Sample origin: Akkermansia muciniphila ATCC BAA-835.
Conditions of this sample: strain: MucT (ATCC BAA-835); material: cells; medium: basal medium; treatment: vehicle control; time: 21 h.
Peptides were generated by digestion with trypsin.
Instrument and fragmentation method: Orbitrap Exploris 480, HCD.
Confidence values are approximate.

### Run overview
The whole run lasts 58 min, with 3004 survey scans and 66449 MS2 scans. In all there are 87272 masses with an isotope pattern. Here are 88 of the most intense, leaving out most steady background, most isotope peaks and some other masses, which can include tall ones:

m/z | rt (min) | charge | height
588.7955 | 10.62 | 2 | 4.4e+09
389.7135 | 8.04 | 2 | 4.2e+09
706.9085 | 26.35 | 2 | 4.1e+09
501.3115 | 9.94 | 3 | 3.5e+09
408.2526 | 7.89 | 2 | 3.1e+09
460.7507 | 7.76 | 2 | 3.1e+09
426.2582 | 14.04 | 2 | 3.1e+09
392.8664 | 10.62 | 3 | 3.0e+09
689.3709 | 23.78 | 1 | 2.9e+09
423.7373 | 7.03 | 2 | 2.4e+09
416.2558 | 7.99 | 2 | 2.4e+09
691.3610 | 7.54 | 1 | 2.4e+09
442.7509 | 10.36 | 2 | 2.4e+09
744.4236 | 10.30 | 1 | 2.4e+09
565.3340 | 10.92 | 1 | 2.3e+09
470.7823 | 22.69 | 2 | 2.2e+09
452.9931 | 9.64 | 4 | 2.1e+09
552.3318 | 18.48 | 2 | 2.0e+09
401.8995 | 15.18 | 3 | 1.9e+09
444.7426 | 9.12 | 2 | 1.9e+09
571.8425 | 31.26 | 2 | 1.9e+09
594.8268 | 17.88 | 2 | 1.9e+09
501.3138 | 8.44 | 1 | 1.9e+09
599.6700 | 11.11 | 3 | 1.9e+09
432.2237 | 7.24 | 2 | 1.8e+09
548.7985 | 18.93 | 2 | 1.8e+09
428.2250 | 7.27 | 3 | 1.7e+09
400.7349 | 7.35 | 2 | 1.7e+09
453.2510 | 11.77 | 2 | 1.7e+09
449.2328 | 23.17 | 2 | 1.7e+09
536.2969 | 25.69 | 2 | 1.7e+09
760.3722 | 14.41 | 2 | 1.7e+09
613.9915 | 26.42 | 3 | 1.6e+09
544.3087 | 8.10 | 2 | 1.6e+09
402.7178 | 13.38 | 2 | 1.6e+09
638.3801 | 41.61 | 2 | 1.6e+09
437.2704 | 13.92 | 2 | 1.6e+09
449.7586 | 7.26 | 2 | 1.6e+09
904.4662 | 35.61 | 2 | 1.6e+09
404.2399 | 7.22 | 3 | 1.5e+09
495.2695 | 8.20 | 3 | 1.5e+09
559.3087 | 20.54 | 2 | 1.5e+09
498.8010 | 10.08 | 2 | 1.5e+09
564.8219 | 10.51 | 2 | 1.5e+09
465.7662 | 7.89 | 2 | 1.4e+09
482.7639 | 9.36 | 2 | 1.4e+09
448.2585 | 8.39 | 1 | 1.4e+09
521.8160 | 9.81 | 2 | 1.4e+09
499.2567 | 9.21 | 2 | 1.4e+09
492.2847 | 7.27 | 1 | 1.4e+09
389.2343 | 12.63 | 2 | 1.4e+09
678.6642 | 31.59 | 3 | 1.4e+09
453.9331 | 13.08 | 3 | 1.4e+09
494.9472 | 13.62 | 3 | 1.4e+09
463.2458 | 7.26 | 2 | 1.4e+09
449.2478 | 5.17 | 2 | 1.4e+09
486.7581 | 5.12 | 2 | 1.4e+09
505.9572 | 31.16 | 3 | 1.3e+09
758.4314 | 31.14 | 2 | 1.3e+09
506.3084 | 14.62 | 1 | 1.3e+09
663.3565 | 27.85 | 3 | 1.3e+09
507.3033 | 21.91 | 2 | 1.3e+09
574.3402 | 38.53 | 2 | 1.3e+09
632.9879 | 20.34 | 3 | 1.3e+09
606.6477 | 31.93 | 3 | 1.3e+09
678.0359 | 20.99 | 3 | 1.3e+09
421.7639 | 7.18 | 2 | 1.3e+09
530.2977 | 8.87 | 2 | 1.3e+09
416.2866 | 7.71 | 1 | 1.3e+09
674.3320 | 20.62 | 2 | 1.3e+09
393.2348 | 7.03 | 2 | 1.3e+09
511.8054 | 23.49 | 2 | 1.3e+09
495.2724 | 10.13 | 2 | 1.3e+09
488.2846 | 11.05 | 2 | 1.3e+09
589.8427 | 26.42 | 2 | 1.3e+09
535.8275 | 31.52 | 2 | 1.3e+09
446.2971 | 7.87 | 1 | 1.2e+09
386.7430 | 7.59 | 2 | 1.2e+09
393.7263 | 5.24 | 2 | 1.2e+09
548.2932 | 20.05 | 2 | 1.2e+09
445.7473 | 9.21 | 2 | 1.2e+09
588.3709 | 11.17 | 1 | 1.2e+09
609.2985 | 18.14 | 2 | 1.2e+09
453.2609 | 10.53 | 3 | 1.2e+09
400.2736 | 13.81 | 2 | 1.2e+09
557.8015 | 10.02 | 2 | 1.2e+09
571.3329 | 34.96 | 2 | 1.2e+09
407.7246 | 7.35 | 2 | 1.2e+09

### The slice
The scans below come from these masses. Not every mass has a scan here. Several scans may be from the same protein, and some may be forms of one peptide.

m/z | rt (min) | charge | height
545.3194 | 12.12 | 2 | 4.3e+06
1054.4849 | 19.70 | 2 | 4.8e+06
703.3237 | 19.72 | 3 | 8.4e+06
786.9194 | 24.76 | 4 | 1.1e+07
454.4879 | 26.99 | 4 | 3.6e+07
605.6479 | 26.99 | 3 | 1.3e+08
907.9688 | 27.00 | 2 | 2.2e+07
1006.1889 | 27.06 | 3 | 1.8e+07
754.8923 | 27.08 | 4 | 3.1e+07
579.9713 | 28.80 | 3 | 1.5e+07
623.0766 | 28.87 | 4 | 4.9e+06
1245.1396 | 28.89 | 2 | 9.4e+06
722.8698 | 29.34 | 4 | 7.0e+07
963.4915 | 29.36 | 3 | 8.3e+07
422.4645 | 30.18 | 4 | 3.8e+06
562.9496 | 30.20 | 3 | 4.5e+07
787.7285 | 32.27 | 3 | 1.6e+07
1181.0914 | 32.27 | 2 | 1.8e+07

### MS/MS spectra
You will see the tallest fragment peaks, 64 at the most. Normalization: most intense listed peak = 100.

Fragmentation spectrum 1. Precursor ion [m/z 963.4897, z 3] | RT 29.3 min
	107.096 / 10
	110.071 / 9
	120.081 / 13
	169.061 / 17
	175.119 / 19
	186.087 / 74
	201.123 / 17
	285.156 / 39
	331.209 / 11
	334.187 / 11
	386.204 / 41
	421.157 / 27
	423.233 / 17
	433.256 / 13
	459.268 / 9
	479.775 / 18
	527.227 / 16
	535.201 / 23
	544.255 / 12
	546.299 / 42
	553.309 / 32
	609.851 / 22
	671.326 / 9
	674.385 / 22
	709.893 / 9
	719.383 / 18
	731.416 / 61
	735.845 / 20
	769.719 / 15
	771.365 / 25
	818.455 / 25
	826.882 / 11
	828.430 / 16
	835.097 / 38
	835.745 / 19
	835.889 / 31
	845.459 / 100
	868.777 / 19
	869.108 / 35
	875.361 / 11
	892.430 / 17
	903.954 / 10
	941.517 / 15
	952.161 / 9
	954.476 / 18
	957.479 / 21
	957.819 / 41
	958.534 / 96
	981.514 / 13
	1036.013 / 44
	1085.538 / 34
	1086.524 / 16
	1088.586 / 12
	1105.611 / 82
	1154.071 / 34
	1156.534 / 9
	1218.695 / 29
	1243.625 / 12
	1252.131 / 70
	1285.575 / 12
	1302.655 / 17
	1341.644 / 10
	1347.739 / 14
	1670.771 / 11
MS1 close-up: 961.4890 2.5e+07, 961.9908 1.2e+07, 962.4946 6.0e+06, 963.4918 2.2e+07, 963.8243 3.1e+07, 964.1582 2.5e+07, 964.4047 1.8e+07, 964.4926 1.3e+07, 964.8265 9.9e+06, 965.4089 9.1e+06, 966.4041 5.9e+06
Matches:
#1 GQVTPVHVYTSGDEAELFLNGKSQGVR [0.99]
Annotation: 845.46 is y8 | 958.53 is y9 | 1105.61 is y10 | 186.09 is b2 | 1252.13 is y23++ | 731.42 is y7 | 1036.01 is y19++ | 546.30 is y5 | 386.20 is b4 | 957.82 is parent-NH3+++ | 285.16 is b3 | 869.11 is y24+++ 13C | 1085.54 is y20++ | 1154.07 is y21++ | 553.31 is y10++ | 835.89 is b16++ | 1218.70 is y11 | 771.37 is b15++ | 818.46 is b8 | 609.85 is y11++ | 957.48 is parent-H2O+++ | 735.85 is b14++ | 175.12 is y1 | 868.78 is y24+++ | 719.38 is b7 | 479.78 is y9++ | 954.48 is y18++ | 423.23 is y8++ | 1302.66 is y24++ | 169.06 is b2-NH3 | 892.43 is b17++ | 201.12 is int(VT) | 828.43 is y8-NH3 | 941.52 is y9-NH3 | 1347.74 is y12 | 120.08 is F immonium | 981.51 is b9 | 433.26 is int(PVHV) | 1088.59 is y10-NH3 | 1243.63 is y23-NH3++ | 334.19 is int(PVH) | 331.21 is y3 | 1670.77 is b16 | 826.88 is b16-H2O++ | 1341.64 is b13 | 903.95 is y17++ | 110.07 is H immonium | 709.89 is y13++ | 671.33 is b13++ | 459.27 is y4

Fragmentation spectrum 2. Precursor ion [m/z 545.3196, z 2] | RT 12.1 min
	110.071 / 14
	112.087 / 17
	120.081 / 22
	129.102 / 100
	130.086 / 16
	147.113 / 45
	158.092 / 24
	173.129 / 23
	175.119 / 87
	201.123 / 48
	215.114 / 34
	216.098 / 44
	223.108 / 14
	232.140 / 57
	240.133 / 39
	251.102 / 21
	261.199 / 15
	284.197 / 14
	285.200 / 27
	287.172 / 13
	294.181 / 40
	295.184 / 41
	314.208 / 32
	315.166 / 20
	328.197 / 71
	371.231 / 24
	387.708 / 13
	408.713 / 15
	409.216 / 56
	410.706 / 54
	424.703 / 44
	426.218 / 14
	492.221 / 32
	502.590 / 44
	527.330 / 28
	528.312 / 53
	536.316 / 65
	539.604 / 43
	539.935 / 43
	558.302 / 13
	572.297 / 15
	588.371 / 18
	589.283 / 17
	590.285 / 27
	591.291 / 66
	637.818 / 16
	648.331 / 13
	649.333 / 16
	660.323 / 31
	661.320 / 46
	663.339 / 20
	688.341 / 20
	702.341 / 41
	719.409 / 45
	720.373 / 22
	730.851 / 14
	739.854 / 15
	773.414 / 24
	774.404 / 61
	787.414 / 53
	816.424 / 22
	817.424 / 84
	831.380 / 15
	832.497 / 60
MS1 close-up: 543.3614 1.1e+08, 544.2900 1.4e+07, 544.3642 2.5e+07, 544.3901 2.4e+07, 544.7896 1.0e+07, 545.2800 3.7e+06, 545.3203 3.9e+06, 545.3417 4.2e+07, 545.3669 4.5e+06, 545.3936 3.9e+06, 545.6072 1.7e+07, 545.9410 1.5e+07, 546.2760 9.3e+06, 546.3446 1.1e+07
Matches:
#1 EKLMAELKK [0.99]
Annotation: 129.10 is y1-H2O | 536.32 is parent-H2O++ | 832.50 is y7 | 719.41 is y6 | 147.11 is y1 | 702.34 is b6 | 240.13 is b2-H2O | 371.23 is b3 | 588.37 is y5 | 130.09 is y1-NH3

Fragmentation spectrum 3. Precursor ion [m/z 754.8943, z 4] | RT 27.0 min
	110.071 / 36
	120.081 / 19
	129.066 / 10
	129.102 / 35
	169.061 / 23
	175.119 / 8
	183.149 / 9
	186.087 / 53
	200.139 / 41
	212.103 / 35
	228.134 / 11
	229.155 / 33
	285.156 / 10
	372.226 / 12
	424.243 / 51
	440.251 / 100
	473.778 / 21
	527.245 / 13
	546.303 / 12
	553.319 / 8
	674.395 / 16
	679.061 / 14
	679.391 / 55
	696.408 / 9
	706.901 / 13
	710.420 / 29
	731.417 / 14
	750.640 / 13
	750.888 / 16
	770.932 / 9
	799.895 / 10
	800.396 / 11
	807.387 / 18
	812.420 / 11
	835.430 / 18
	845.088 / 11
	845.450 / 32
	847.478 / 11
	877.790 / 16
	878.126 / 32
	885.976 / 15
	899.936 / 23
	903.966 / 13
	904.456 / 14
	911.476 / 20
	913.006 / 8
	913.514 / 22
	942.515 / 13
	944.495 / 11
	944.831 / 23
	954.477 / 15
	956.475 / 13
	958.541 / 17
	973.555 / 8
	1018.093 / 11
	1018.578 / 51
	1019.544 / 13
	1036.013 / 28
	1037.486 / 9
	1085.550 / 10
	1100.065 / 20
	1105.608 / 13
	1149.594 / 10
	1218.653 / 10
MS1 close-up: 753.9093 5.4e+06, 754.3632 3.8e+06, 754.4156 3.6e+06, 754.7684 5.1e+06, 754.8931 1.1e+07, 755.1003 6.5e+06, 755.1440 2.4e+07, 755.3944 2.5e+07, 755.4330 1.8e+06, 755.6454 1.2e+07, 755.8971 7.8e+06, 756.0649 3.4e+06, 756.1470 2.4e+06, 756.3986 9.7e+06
Compared with scan 1, the neutral mass is about 128.10 Da heavier. Shared peaks include that scan's y5, y7, y8, y9, y10, y18++, y19++ and y20++. Shifted by that mass, divided by the ion's charge: that scan's b7 to 847.48 (b8 here), b14++ to 799.90 (b15++ here), b16++ to 899.94 (b17++ here), b17++ to 956.48 (b18++ here).
Matches:
#1 KGQVTPVHVYTSGDEAELFLNGKSQGVR [0.99]
Annotation: 424.24 is b8++ | 110.07 is H immonium | 845.45 is y8 | 710.42 is b7 | 1036.01 is y19++ | 899.94 is b17++ | 944.83 is y26+++ 13C | 473.78 is b9++ | 120.08 is F immonium | 958.54 is y9 | 750.89 is parent-NH3++++ 13C | 674.40 is y6 | 954.48 is y18++ | 731.42 is y7 | 956.48 is b18++ | 1105.61 is y10 | 750.64 is parent-NH3++++ | 546.30 is y5 | 800.40 is b15++ 13C | 847.48 is b8 | 944.50 is y26+++ | 799.90 is b15++ | 1085.55 is y20++ | 285.16 is int(GQV) | 175.12 is y1

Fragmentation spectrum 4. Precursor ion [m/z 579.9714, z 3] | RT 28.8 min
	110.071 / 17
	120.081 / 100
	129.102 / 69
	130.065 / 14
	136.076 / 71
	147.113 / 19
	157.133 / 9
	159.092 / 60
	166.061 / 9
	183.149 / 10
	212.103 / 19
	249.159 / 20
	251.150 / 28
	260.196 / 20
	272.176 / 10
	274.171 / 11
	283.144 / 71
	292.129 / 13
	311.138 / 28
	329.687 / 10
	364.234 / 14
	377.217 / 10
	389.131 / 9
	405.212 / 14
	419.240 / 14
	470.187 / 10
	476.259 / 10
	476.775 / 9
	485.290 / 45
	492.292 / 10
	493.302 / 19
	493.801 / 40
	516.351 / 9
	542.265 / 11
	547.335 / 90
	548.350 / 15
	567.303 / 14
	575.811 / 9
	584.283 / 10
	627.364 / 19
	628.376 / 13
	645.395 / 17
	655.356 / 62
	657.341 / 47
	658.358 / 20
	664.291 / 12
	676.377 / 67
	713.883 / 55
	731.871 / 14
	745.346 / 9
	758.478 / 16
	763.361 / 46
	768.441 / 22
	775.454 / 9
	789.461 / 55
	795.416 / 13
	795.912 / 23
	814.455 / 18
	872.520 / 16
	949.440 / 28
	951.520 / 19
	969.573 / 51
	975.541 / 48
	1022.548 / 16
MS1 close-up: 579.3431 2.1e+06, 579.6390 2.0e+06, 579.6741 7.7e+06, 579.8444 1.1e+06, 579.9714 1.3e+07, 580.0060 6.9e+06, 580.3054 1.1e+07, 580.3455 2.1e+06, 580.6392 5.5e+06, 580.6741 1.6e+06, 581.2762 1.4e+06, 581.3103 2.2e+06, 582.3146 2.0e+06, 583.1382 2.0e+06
Matches:
#1 FYIYQAHWRPDLK at M+1 [0.99]
Annotation: 120.08 is F immonium | 136.08 is Y immonium | 283.14 is a2 | 129.10 is y1-H2O | 159.09 is W immonium | 713.88 is y11++ | 657.34 is y10++ | 311.14 is b2 | 795.91 is y12++ 13C | 260.20 is y2 | 951.52 is y7 | 147.11 is y1 | 814.46 is y6 | 110.07 is H immonium | 1022.55 is y8 | 405.21 is int(IYQ) | 567.30 is y9-NH3++ | 795.42 is y12++ | 628.38 is y5 | 476.26 is y7++ | 575.81 is y9++

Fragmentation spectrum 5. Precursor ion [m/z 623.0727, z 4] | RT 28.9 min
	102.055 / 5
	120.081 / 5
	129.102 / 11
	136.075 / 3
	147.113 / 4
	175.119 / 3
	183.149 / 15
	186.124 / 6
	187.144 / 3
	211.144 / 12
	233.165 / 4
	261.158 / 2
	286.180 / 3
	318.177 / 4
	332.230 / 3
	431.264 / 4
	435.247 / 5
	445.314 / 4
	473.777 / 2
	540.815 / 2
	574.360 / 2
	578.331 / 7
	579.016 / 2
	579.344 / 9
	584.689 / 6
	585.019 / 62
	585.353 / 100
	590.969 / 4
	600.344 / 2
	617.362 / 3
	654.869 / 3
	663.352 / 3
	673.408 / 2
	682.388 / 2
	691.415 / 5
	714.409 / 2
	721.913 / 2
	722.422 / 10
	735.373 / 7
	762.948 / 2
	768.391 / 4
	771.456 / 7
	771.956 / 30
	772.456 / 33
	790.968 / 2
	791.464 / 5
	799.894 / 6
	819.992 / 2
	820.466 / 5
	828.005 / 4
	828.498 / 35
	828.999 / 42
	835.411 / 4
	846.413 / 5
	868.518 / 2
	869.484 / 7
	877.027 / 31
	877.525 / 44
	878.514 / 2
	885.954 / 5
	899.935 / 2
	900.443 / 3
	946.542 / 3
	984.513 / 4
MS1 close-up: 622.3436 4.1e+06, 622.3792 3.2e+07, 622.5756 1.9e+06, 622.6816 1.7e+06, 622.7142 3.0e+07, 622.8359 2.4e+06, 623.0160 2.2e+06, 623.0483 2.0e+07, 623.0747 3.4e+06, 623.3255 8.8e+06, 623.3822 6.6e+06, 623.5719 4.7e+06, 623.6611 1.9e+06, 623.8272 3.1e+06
Against scan 3, this peptide measures about 527.29 Da lighter. Shared peaks include scan 3's b9++, b15++ and b17++. Shifted by that mass: scan 3's y6 to 147.11 (y1 here), y9 to 431.26 (y4 here), y10 to 578.33 (y5 here).
Matches:
#1 KGQVTPVHVYTSGDEAELFLNGK [0.90]
Annotation: 129.10 is y1-H2O | 735.37 is b14++ | 578.33 is y5 | 186.12 is b2 | 799.89 is b15++ | 102.06 is E immonium | 691.42 is y6 | 120.08 is F immonium | 820.47 is y7 | 147.11 is y1 | 431.26 is y4 | 835.41 is b16++ | 318.18 is y3 | 136.08 is Y immonium | 946.54 is b9 | 900.44 is b17++ 13C | 473.78 is b9++ | 899.94 is b17++

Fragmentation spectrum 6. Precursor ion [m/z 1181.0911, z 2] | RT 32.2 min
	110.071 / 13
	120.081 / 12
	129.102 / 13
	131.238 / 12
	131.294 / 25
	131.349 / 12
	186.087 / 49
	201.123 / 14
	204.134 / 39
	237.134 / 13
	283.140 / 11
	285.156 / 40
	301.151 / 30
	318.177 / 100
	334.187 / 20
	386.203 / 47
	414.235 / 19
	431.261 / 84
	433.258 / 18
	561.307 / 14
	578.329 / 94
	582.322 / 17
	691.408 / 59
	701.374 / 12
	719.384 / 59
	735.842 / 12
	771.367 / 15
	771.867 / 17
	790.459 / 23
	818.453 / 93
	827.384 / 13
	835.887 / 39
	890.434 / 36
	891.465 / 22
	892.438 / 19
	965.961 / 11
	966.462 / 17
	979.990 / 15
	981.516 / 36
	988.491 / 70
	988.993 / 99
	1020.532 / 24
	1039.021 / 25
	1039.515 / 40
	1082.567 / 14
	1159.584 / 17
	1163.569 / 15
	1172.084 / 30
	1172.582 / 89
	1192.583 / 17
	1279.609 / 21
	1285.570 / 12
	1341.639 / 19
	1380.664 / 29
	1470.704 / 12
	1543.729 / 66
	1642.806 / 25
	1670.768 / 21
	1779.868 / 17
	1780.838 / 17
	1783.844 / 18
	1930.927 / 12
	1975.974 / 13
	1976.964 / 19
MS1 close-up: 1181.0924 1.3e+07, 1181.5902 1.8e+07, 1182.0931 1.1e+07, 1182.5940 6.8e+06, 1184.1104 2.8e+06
Relative to scan 5, the neutral mass is about 128.09 Da lighter. Shared peaks include scan 5's y3, y4, y5 and y6. Moved by the same mass, divided by the ion's charge: that scan's b9 to 818.45 (b8 here), b15++ to 735.84 (b14++ here), b16++ to 771.37 (b15++ here), b17++ to 835.89 (b16++ here).
Matches:
#1 GQVTPVHVYTSGDEAELFLNGK [0.99]
Annotation: 318.18 is y3 | 988.99 is y18++ 13C | 578.33 is y5 | 818.45 is b8 | 1172.58 is parent-NH3++ | 431.26 is y4 | 988.49 is y18++ | 1543.73 is y14 | 691.41 is y6 | 719.38 is b7 | 186.09 is b2 | 386.20 is b4 | 285.16 is b3 | 1039.52 is y19++ 13C | 835.89 is b16++ | 204.13 is y2 | 890.43 is y16++ | 981.52 is b9 | 301.15 is y3-NH3 | 1172.08 is parent-H2O++ | 1380.66 is y13 | 1039.02 is y19++ | 1642.81 is y15 | 1020.53 is y9 | 790.46 is a8 | 1279.61 is y12 | 1670.77 is b16 | 334.19 is int(PVH) | 892.44 is b17++ | 1976.96 is y18 13C | 1341.64 is b13 | 414.24 is y4-NH3 | 433.26 is int(PVHV) | 1783.84 is b17 | 1192.58 is y11 | 1779.87 is y16 | 582.32 is b6 | 771.87 is b15++ 13C | 966.46 is b18++ 13C | 979.99 is y18-NH3++ | 771.37 is b15++ | 1082.57 is b10 | 561.31 is y5-NH3 | 201.12 is int(VT) | 1975.97 is y18 | 129.10 is y1-H2O | 237.13 is int(VH) | 110.07 is H immonium | 827.38 is b16-NH3++ | 120.08 is F immonium | 1930.93 is b18 | 701.37 is b7-H2O | 735.84 is b14++ | 965.96 is b18++

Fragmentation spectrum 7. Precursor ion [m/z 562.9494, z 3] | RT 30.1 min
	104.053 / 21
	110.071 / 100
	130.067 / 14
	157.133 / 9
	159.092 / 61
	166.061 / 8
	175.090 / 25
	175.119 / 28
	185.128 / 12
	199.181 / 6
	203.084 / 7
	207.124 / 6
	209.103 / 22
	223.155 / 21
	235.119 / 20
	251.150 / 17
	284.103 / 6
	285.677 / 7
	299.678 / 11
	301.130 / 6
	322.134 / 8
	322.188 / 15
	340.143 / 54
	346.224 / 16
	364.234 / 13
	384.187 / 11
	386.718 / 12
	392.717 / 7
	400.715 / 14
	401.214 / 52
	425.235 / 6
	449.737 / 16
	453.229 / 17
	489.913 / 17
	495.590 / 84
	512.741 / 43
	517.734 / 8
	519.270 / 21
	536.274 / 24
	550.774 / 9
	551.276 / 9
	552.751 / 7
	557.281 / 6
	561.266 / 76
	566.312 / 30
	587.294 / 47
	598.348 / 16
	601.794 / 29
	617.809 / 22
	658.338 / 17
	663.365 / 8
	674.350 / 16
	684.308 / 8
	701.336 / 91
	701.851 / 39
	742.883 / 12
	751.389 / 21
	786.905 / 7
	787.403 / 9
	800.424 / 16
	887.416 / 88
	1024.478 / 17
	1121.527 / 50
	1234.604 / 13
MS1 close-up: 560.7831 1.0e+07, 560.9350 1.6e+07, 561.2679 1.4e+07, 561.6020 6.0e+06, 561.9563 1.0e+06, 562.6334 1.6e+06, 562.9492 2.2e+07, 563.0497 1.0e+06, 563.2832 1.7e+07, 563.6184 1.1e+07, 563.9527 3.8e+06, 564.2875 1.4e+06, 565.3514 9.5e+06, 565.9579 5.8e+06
Matches:
#1 MAHILPHWNWPER [0.99]
Annotation: 110.07 is H immonium | 701.34 is y5 | 887.42 is y6 | 495.59 is y11+++ | 561.27 is y8++ | 159.09 is W immonium | 340.14 is b3 | 401.21 is y3 | 1121.53 is y8 | 587.29 is y4 | 512.74 is y7++ | 566.31 is b5 | 175.12 is y1 | 175.09 is a2 | 617.81 is y9++ | 209.10 is int(AH) | 519.27 is y12+++ | 223.16 is int(HI-CO) | 104.05 is M immonium | 235.12 is int(PH) | 1024.48 is y7 | 453.23 is b4 | 251.15 is int(HI) | 674.35 is y10++ | 800.42 is b7 | 322.19 is int(AHI) | 400.72 is b7++ | 1234.60 is y9 | 364.23 is int(HIL) | 742.88 is y11++ | 384.19 is y3-NH3 | 551.28 is b9++ 13C | 550.77 is b9++ | 663.37 is b6 | 684.31 is y5-NH3 | 322.13 is b3-H2O | 203.08 is b2 | 552.75 is y8-NH3++ | 425.24 is a4 | 301.13 is int(WN) | 207.12 is int(PH-CO)

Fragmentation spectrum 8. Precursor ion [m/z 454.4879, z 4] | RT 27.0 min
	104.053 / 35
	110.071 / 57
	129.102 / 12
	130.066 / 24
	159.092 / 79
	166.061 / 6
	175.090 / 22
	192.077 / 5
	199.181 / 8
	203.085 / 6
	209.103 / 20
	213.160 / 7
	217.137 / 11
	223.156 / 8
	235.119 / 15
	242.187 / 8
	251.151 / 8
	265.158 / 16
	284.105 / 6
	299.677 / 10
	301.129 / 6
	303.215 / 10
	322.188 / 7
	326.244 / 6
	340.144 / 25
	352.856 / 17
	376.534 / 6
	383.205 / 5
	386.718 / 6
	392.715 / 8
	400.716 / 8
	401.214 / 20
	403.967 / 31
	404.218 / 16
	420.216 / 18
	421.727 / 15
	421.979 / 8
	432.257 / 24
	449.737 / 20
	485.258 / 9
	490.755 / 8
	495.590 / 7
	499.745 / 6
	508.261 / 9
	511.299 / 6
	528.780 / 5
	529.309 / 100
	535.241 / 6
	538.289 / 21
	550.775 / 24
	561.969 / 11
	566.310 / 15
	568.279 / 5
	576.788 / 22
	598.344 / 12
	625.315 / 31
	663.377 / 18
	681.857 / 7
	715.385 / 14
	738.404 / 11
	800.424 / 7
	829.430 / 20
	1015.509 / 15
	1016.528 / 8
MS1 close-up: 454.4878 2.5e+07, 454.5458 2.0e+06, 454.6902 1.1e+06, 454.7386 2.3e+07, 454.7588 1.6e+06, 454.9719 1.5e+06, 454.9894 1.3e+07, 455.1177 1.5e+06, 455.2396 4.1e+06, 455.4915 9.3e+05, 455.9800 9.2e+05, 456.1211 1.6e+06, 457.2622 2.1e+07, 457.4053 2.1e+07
Relative to scan 7, the neutral mass is about 128.10 Da heavier. Shared peaks include scan 7's b2, b3, b5, b7, b7++ and b9++. Moved by the same mass: scan 7's y1 to 303.22 (y2 here), y3 to 529.31 (y4 here), y4 to 715.39 (y5 here), y5 to 829.43 (y6 here), y6 to 1015.51 (y7 here).
Matches:
#1 MAHILPHWNWPERK [0.99]
Annotation: 529.31 is y4 | 159.09 is W immonium | 110.07 is H immonium | 104.05 is M immonium | 625.32 is y9++ | 403.97 is y12++++ | 340.14 is b3 | 550.78 is b9++ | 432.26 is y3 | 576.79 is y8++ | 175.09 is a2 | 538.29 is y12+++ | 209.10 is int(AH) | 829.43 is y6 | 404.22 is y12++++ 13C | 265.16 is y4++ | 1015.51 is y7 | 235.12 is int(PH) | 421.73 is y13++++ | 566.31 is b5 | 715.39 is y5 | 129.10 is y1-H2O | 738.40 is y11++ | 561.97 is y13+++ | 303.22 is y2 | 508.26 is y7++ | 400.72 is b7++ | 223.16 is int(HI-CO) | 421.98 is y13++++ 13C | 251.15 is int(HI) | 800.42 is b7 | 681.86 is y10++ | 322.19 is int(AHI) | 203.09 is b2 | 511.30 is y4-H2O | 301.13 is int(WN) | 499.75 is y7-NH3++ | 535.24 is int(PHWN) | 383.21 is int(PER) | 568.28 is y8-NH3++

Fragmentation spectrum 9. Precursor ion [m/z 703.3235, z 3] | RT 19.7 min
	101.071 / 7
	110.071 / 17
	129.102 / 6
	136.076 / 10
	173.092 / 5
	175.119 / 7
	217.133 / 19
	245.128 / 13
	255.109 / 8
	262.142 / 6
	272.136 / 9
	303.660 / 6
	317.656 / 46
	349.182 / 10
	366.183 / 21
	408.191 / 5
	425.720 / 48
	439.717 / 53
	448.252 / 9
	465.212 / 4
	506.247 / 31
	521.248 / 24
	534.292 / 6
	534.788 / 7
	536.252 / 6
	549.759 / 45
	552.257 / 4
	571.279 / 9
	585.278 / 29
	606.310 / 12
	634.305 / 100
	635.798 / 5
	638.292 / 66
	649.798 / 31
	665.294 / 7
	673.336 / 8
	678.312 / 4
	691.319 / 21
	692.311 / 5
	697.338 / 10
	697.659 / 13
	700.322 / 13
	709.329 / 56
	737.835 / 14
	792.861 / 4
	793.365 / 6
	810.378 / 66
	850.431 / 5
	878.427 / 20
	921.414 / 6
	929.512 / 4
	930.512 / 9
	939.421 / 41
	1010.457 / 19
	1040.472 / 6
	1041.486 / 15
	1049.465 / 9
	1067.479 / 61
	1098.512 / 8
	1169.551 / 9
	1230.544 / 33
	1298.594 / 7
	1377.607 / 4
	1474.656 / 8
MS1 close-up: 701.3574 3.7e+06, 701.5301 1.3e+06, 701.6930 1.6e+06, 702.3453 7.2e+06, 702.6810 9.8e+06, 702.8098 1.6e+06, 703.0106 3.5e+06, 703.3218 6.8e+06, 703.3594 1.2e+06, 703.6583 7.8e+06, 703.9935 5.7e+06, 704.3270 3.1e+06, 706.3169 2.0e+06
Matches:
#1 DRPHQPFYGAETASCVSSR [0.99]
Annotation: 634.31 is b5 | 638.29 is y6 | 810.38 is y8 | 1067.48 is y11 | 709.33 is y7 | 439.72 is b7++ | 317.66 is b5++ | 549.76 is b9++ | 939.42 is y9 | 1230.54 is y12 | 649.80 is b11++ | 506.25 is b4 | 585.28 is b10++ | 521.25 is b8++ | 366.18 is b6++ | 691.32 is y7-H2O | 878.43 is b7 | 217.13 is int(PF-CO) | 1010.46 is y10 | 110.07 is H immonium | 1041.49 is b8 | 737.84 is y14++ | 245.13 is int(PF) | 700.32 is b12++ | 606.31 is a5 | 349.18 is y3 | 136.08 is Y immonium | 1049.47 is y11-H2O | 1169.55 is b10 | 448.25 is y4 | 272.14 is b2 | 1098.51 is b9 | 1474.66 is y14 | 255.11 is b2-NH3 | 1298.59 is b11 | 175.12 is y1 | 101.07 is Q immonium | 665.29 is int(PFYGAE) | 536.25 is int(QPFY) | 921.41 is y9-H2O | 793.37 is y15-H2O++ 13C | 408.19 is int(PFY) | 850.43 is a7 | 173.09 is int(TA) | 465.21 is int(PFYG) | 1377.61 is y13 | 792.86 is y15-H2O++

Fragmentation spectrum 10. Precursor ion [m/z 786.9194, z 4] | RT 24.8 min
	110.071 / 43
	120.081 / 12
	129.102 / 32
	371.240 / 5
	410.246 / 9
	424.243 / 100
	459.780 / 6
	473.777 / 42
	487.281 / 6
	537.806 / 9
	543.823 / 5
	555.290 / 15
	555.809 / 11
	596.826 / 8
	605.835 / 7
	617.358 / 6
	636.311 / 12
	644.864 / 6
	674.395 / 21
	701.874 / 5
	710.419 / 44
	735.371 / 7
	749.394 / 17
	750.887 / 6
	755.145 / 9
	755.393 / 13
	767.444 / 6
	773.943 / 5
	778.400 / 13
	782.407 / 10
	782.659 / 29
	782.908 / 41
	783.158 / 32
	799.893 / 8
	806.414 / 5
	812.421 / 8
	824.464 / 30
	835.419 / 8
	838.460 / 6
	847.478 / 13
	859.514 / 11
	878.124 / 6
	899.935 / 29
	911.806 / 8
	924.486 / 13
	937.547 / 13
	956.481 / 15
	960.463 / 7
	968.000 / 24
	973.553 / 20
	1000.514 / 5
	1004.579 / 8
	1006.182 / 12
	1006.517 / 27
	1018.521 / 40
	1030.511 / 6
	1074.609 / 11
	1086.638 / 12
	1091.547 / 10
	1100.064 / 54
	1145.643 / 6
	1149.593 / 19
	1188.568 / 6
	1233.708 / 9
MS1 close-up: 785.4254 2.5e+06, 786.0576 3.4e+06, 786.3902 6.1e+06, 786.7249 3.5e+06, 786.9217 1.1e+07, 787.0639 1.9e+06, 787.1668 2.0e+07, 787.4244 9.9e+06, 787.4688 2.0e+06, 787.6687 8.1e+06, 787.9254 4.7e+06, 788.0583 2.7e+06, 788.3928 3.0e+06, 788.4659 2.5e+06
Compared with scan 3, this peptide measures about 128.10 Da heavier. Shared peaks include scan 3's b7, b8, b8++, b9++, b15++, b17++ and b18++. Moved by the same mass: that scan's y5 to 674.40 (y6 here), y7 to 859.51 (y8 here), y8 to 973.55 (y9 here), y9 to 1086.64 (y10 here), y10 to 1233.71 (y11 here).
Matches:
#1 KGQVTPVHVYTSGDEAELFLNGKSQGVRK [0.99]
Annotation: 424.24 is b8++ | 1100.06 is y20++ | 710.42 is b7 | 110.07 is H immonium | 473.78 is b9++ | 782.91 is parent-NH3++++ 13C | 1018.52 is y19++ | 129.10 is y1-H2O | 783.16 is parent-NH3++++ 13C2 | 899.94 is b17++ | 782.66 is parent-NH3++++ | 1006.52 is y28+++ 13C | 968.00 is y18++ | 674.40 is y6 | 973.55 is y9 | 1149.59 is y21++ | 956.48 is b18++ | 924.49 is y17++ | 847.48 is b8 | 120.08 is F immonium | 1006.18 is y28+++ | 1086.64 is y10 | 859.51 is y8 | 782.41 is parent-H2O++++ | 1091.55 is y20-NH3++ | 1233.71 is y11 | 835.42 is b16++ | 596.83 is b11-H2O++ | 799.89 is b15++ | 812.42 is y22+++ | 735.37 is b14++ | 605.84 is b11++ | 617.36 is y11++ | 838.46 is y15++ | 487.28 is y9++ | 543.82 is y10++ | 773.94 is y14++
Likely co-fragmented peptide: AVDAAAHLGPDALPVR/2 at m/z 786.93, with 371.24 is y3 | 636.31 is b7 | 749.39 is b8 | 767.44 is y7 | 806.41 is b9 | 824.46 is y8 | 937.55 is y9 | 1074.61 is y10 | 1145.64 is y11

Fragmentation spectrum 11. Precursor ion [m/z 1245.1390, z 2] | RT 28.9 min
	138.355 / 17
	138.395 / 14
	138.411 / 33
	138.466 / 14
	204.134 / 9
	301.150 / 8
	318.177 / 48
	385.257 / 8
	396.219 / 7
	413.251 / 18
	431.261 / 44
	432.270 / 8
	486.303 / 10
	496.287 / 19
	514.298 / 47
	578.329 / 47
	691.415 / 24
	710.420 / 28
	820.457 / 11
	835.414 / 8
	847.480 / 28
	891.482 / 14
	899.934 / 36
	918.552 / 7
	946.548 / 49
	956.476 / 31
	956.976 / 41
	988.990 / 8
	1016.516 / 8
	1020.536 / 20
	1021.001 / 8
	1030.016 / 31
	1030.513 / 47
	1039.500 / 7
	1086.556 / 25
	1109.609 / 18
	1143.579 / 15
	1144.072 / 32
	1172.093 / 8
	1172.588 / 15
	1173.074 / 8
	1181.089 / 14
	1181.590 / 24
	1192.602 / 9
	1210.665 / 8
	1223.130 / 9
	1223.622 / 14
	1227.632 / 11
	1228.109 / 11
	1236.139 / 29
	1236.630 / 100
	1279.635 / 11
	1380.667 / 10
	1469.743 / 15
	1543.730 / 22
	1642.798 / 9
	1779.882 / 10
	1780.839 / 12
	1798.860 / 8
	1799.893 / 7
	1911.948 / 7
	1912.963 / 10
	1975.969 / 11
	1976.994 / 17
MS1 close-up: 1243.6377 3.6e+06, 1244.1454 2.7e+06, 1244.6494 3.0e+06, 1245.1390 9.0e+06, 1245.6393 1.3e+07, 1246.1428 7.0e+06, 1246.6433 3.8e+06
The same neutral mass as scan 5, in a different charge state and at about the same time. The peaks in common include that scan's b9, b16++, b17++, y3, y4, y5, y6 and y7.
Matches:
#1 KGQVTPVHVYTSGDEAELFLNGK [0.99]
Annotation: 1236.63 is parent-NH3++ | 946.55 is b9 | 318.18 is y3 | 1030.51 is y19-NH3++ | 514.30 is b5 | 578.33 is y5 | 431.26 is y4 | 956.98 is b18++ 13C | 899.93 is b17++ | 1144.07 is y21-NH3++ | 956.48 is b18++ | 1030.02 is b19++ | 1236.14 is parent-H2O++ | 847.48 is b8 | 710.42 is b7 | 1086.56 is b20++ | 1181.59 is y22++ 13C | 691.42 is y6 | 1543.73 is y14 | 1020.54 is y9 | 496.29 is b5-H2O | 1109.61 is b10 | 413.25 is b4 | 1143.58 is b21++ | 1469.74 is b14 | 1172.59 is y22-NH3++ | 1181.09 is y22++ | 1780.84 is b17-H2O | 1975.97 is y18 | 820.46 is y7 | 1912.96 is b18 13C | 1380.67 is y13 | 486.30 is a5 | 1642.80 is y15 | 204.13 is y2 | 1172.09 is b22++ | 385.26 is a4 | 1210.67 is b11 | 301.15 is y3-NH3 | 1798.86 is b17 | 1021.00 is b19-H2O++ | 835.41 is b16++ | 918.55 is a9 | 1911.95 is b18 | 396.22 is b4-NH3

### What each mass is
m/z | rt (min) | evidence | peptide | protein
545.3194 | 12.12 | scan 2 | EKLMAELKK | Glycoside hydrolase family 2 sugar binding (B2UMS6)
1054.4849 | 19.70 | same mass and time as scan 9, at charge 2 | DRPHQPFYGAETASCVSSR | Glycoside hydrolase family 2 sugar binding (B2UMS6)
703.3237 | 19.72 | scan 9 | DRPHQPFYGAETASCVSSR | Glycoside hydrolase family 2 sugar binding (B2UMS6)
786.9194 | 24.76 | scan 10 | KGQVTPVHVYTSGDEAELFLNGKSQGVRK | Glycoside hydrolase family 2 sugar binding (B2UMS6)
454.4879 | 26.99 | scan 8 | MAHILPHWNWPERK | Glycoside hydrolase family 2 sugar binding (B2UMS6)
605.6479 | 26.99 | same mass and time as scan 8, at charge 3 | MAHILPHWNWPERK | Glycoside hydrolase family 2 sugar binding (B2UMS6)
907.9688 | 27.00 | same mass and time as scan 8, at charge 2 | MAHILPHWNWPERK | Glycoside hydrolase family 2 sugar binding (B2UMS6)
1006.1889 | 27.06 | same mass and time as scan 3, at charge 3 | KGQVTPVHVYTSGDEAELFLNGKSQGVR | Glycoside hydrolase family 2 sugar binding (B2UMS6)
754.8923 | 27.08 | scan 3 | KGQVTPVHVYTSGDEAELFLNGKSQGVR | Glycoside hydrolase family 2 sugar binding (B2UMS6)
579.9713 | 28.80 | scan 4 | FYIYQAHWRPDLK at M+1 | Glycoside hydrolase family 2 sugar binding (B2UMS6)
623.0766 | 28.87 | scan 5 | KGQVTPVHVYTSGDEAELFLNGK | Glycoside hydrolase family 2 sugar binding (B2UMS6)
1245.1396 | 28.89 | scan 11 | KGQVTPVHVYTSGDEAELFLNGK | Glycoside hydrolase family 2 sugar binding (B2UMS6)
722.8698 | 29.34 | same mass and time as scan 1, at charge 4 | GQVTPVHVYTSGDEAELFLNGKSQGVR | Glycoside hydrolase family 2 sugar binding (B2UMS6)
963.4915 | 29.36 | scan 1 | GQVTPVHVYTSGDEAELFLNGKSQGVR | Glycoside hydrolase family 2 sugar binding (B2UMS6)
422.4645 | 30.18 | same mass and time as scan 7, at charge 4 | MAHILPHWNWPER | Glycoside hydrolase family 2 sugar binding (B2UMS6)
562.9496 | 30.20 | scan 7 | MAHILPHWNWPER | Glycoside hydrolase family 2 sugar binding (B2UMS6)
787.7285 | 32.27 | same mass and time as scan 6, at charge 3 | GQVTPVHVYTSGDEAELFLNGK | Glycoside hydrolase family 2 sugar binding (B2UMS6)
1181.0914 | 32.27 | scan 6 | GQVTPVHVYTSGDEAELFLNGK | Glycoside hydrolase family 2 sugar binding (B2UMS6)

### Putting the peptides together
- Scans 1, 2, 3, 4, 5, 6, 7, 8, 9, 10 and 11: 10 peptides of Glycoside hydrolase family 2 sugar binding (Amuc_0290, B2UMS6). These scans cover residues 638-656, 738-746 and 771-825 of its 986 residues.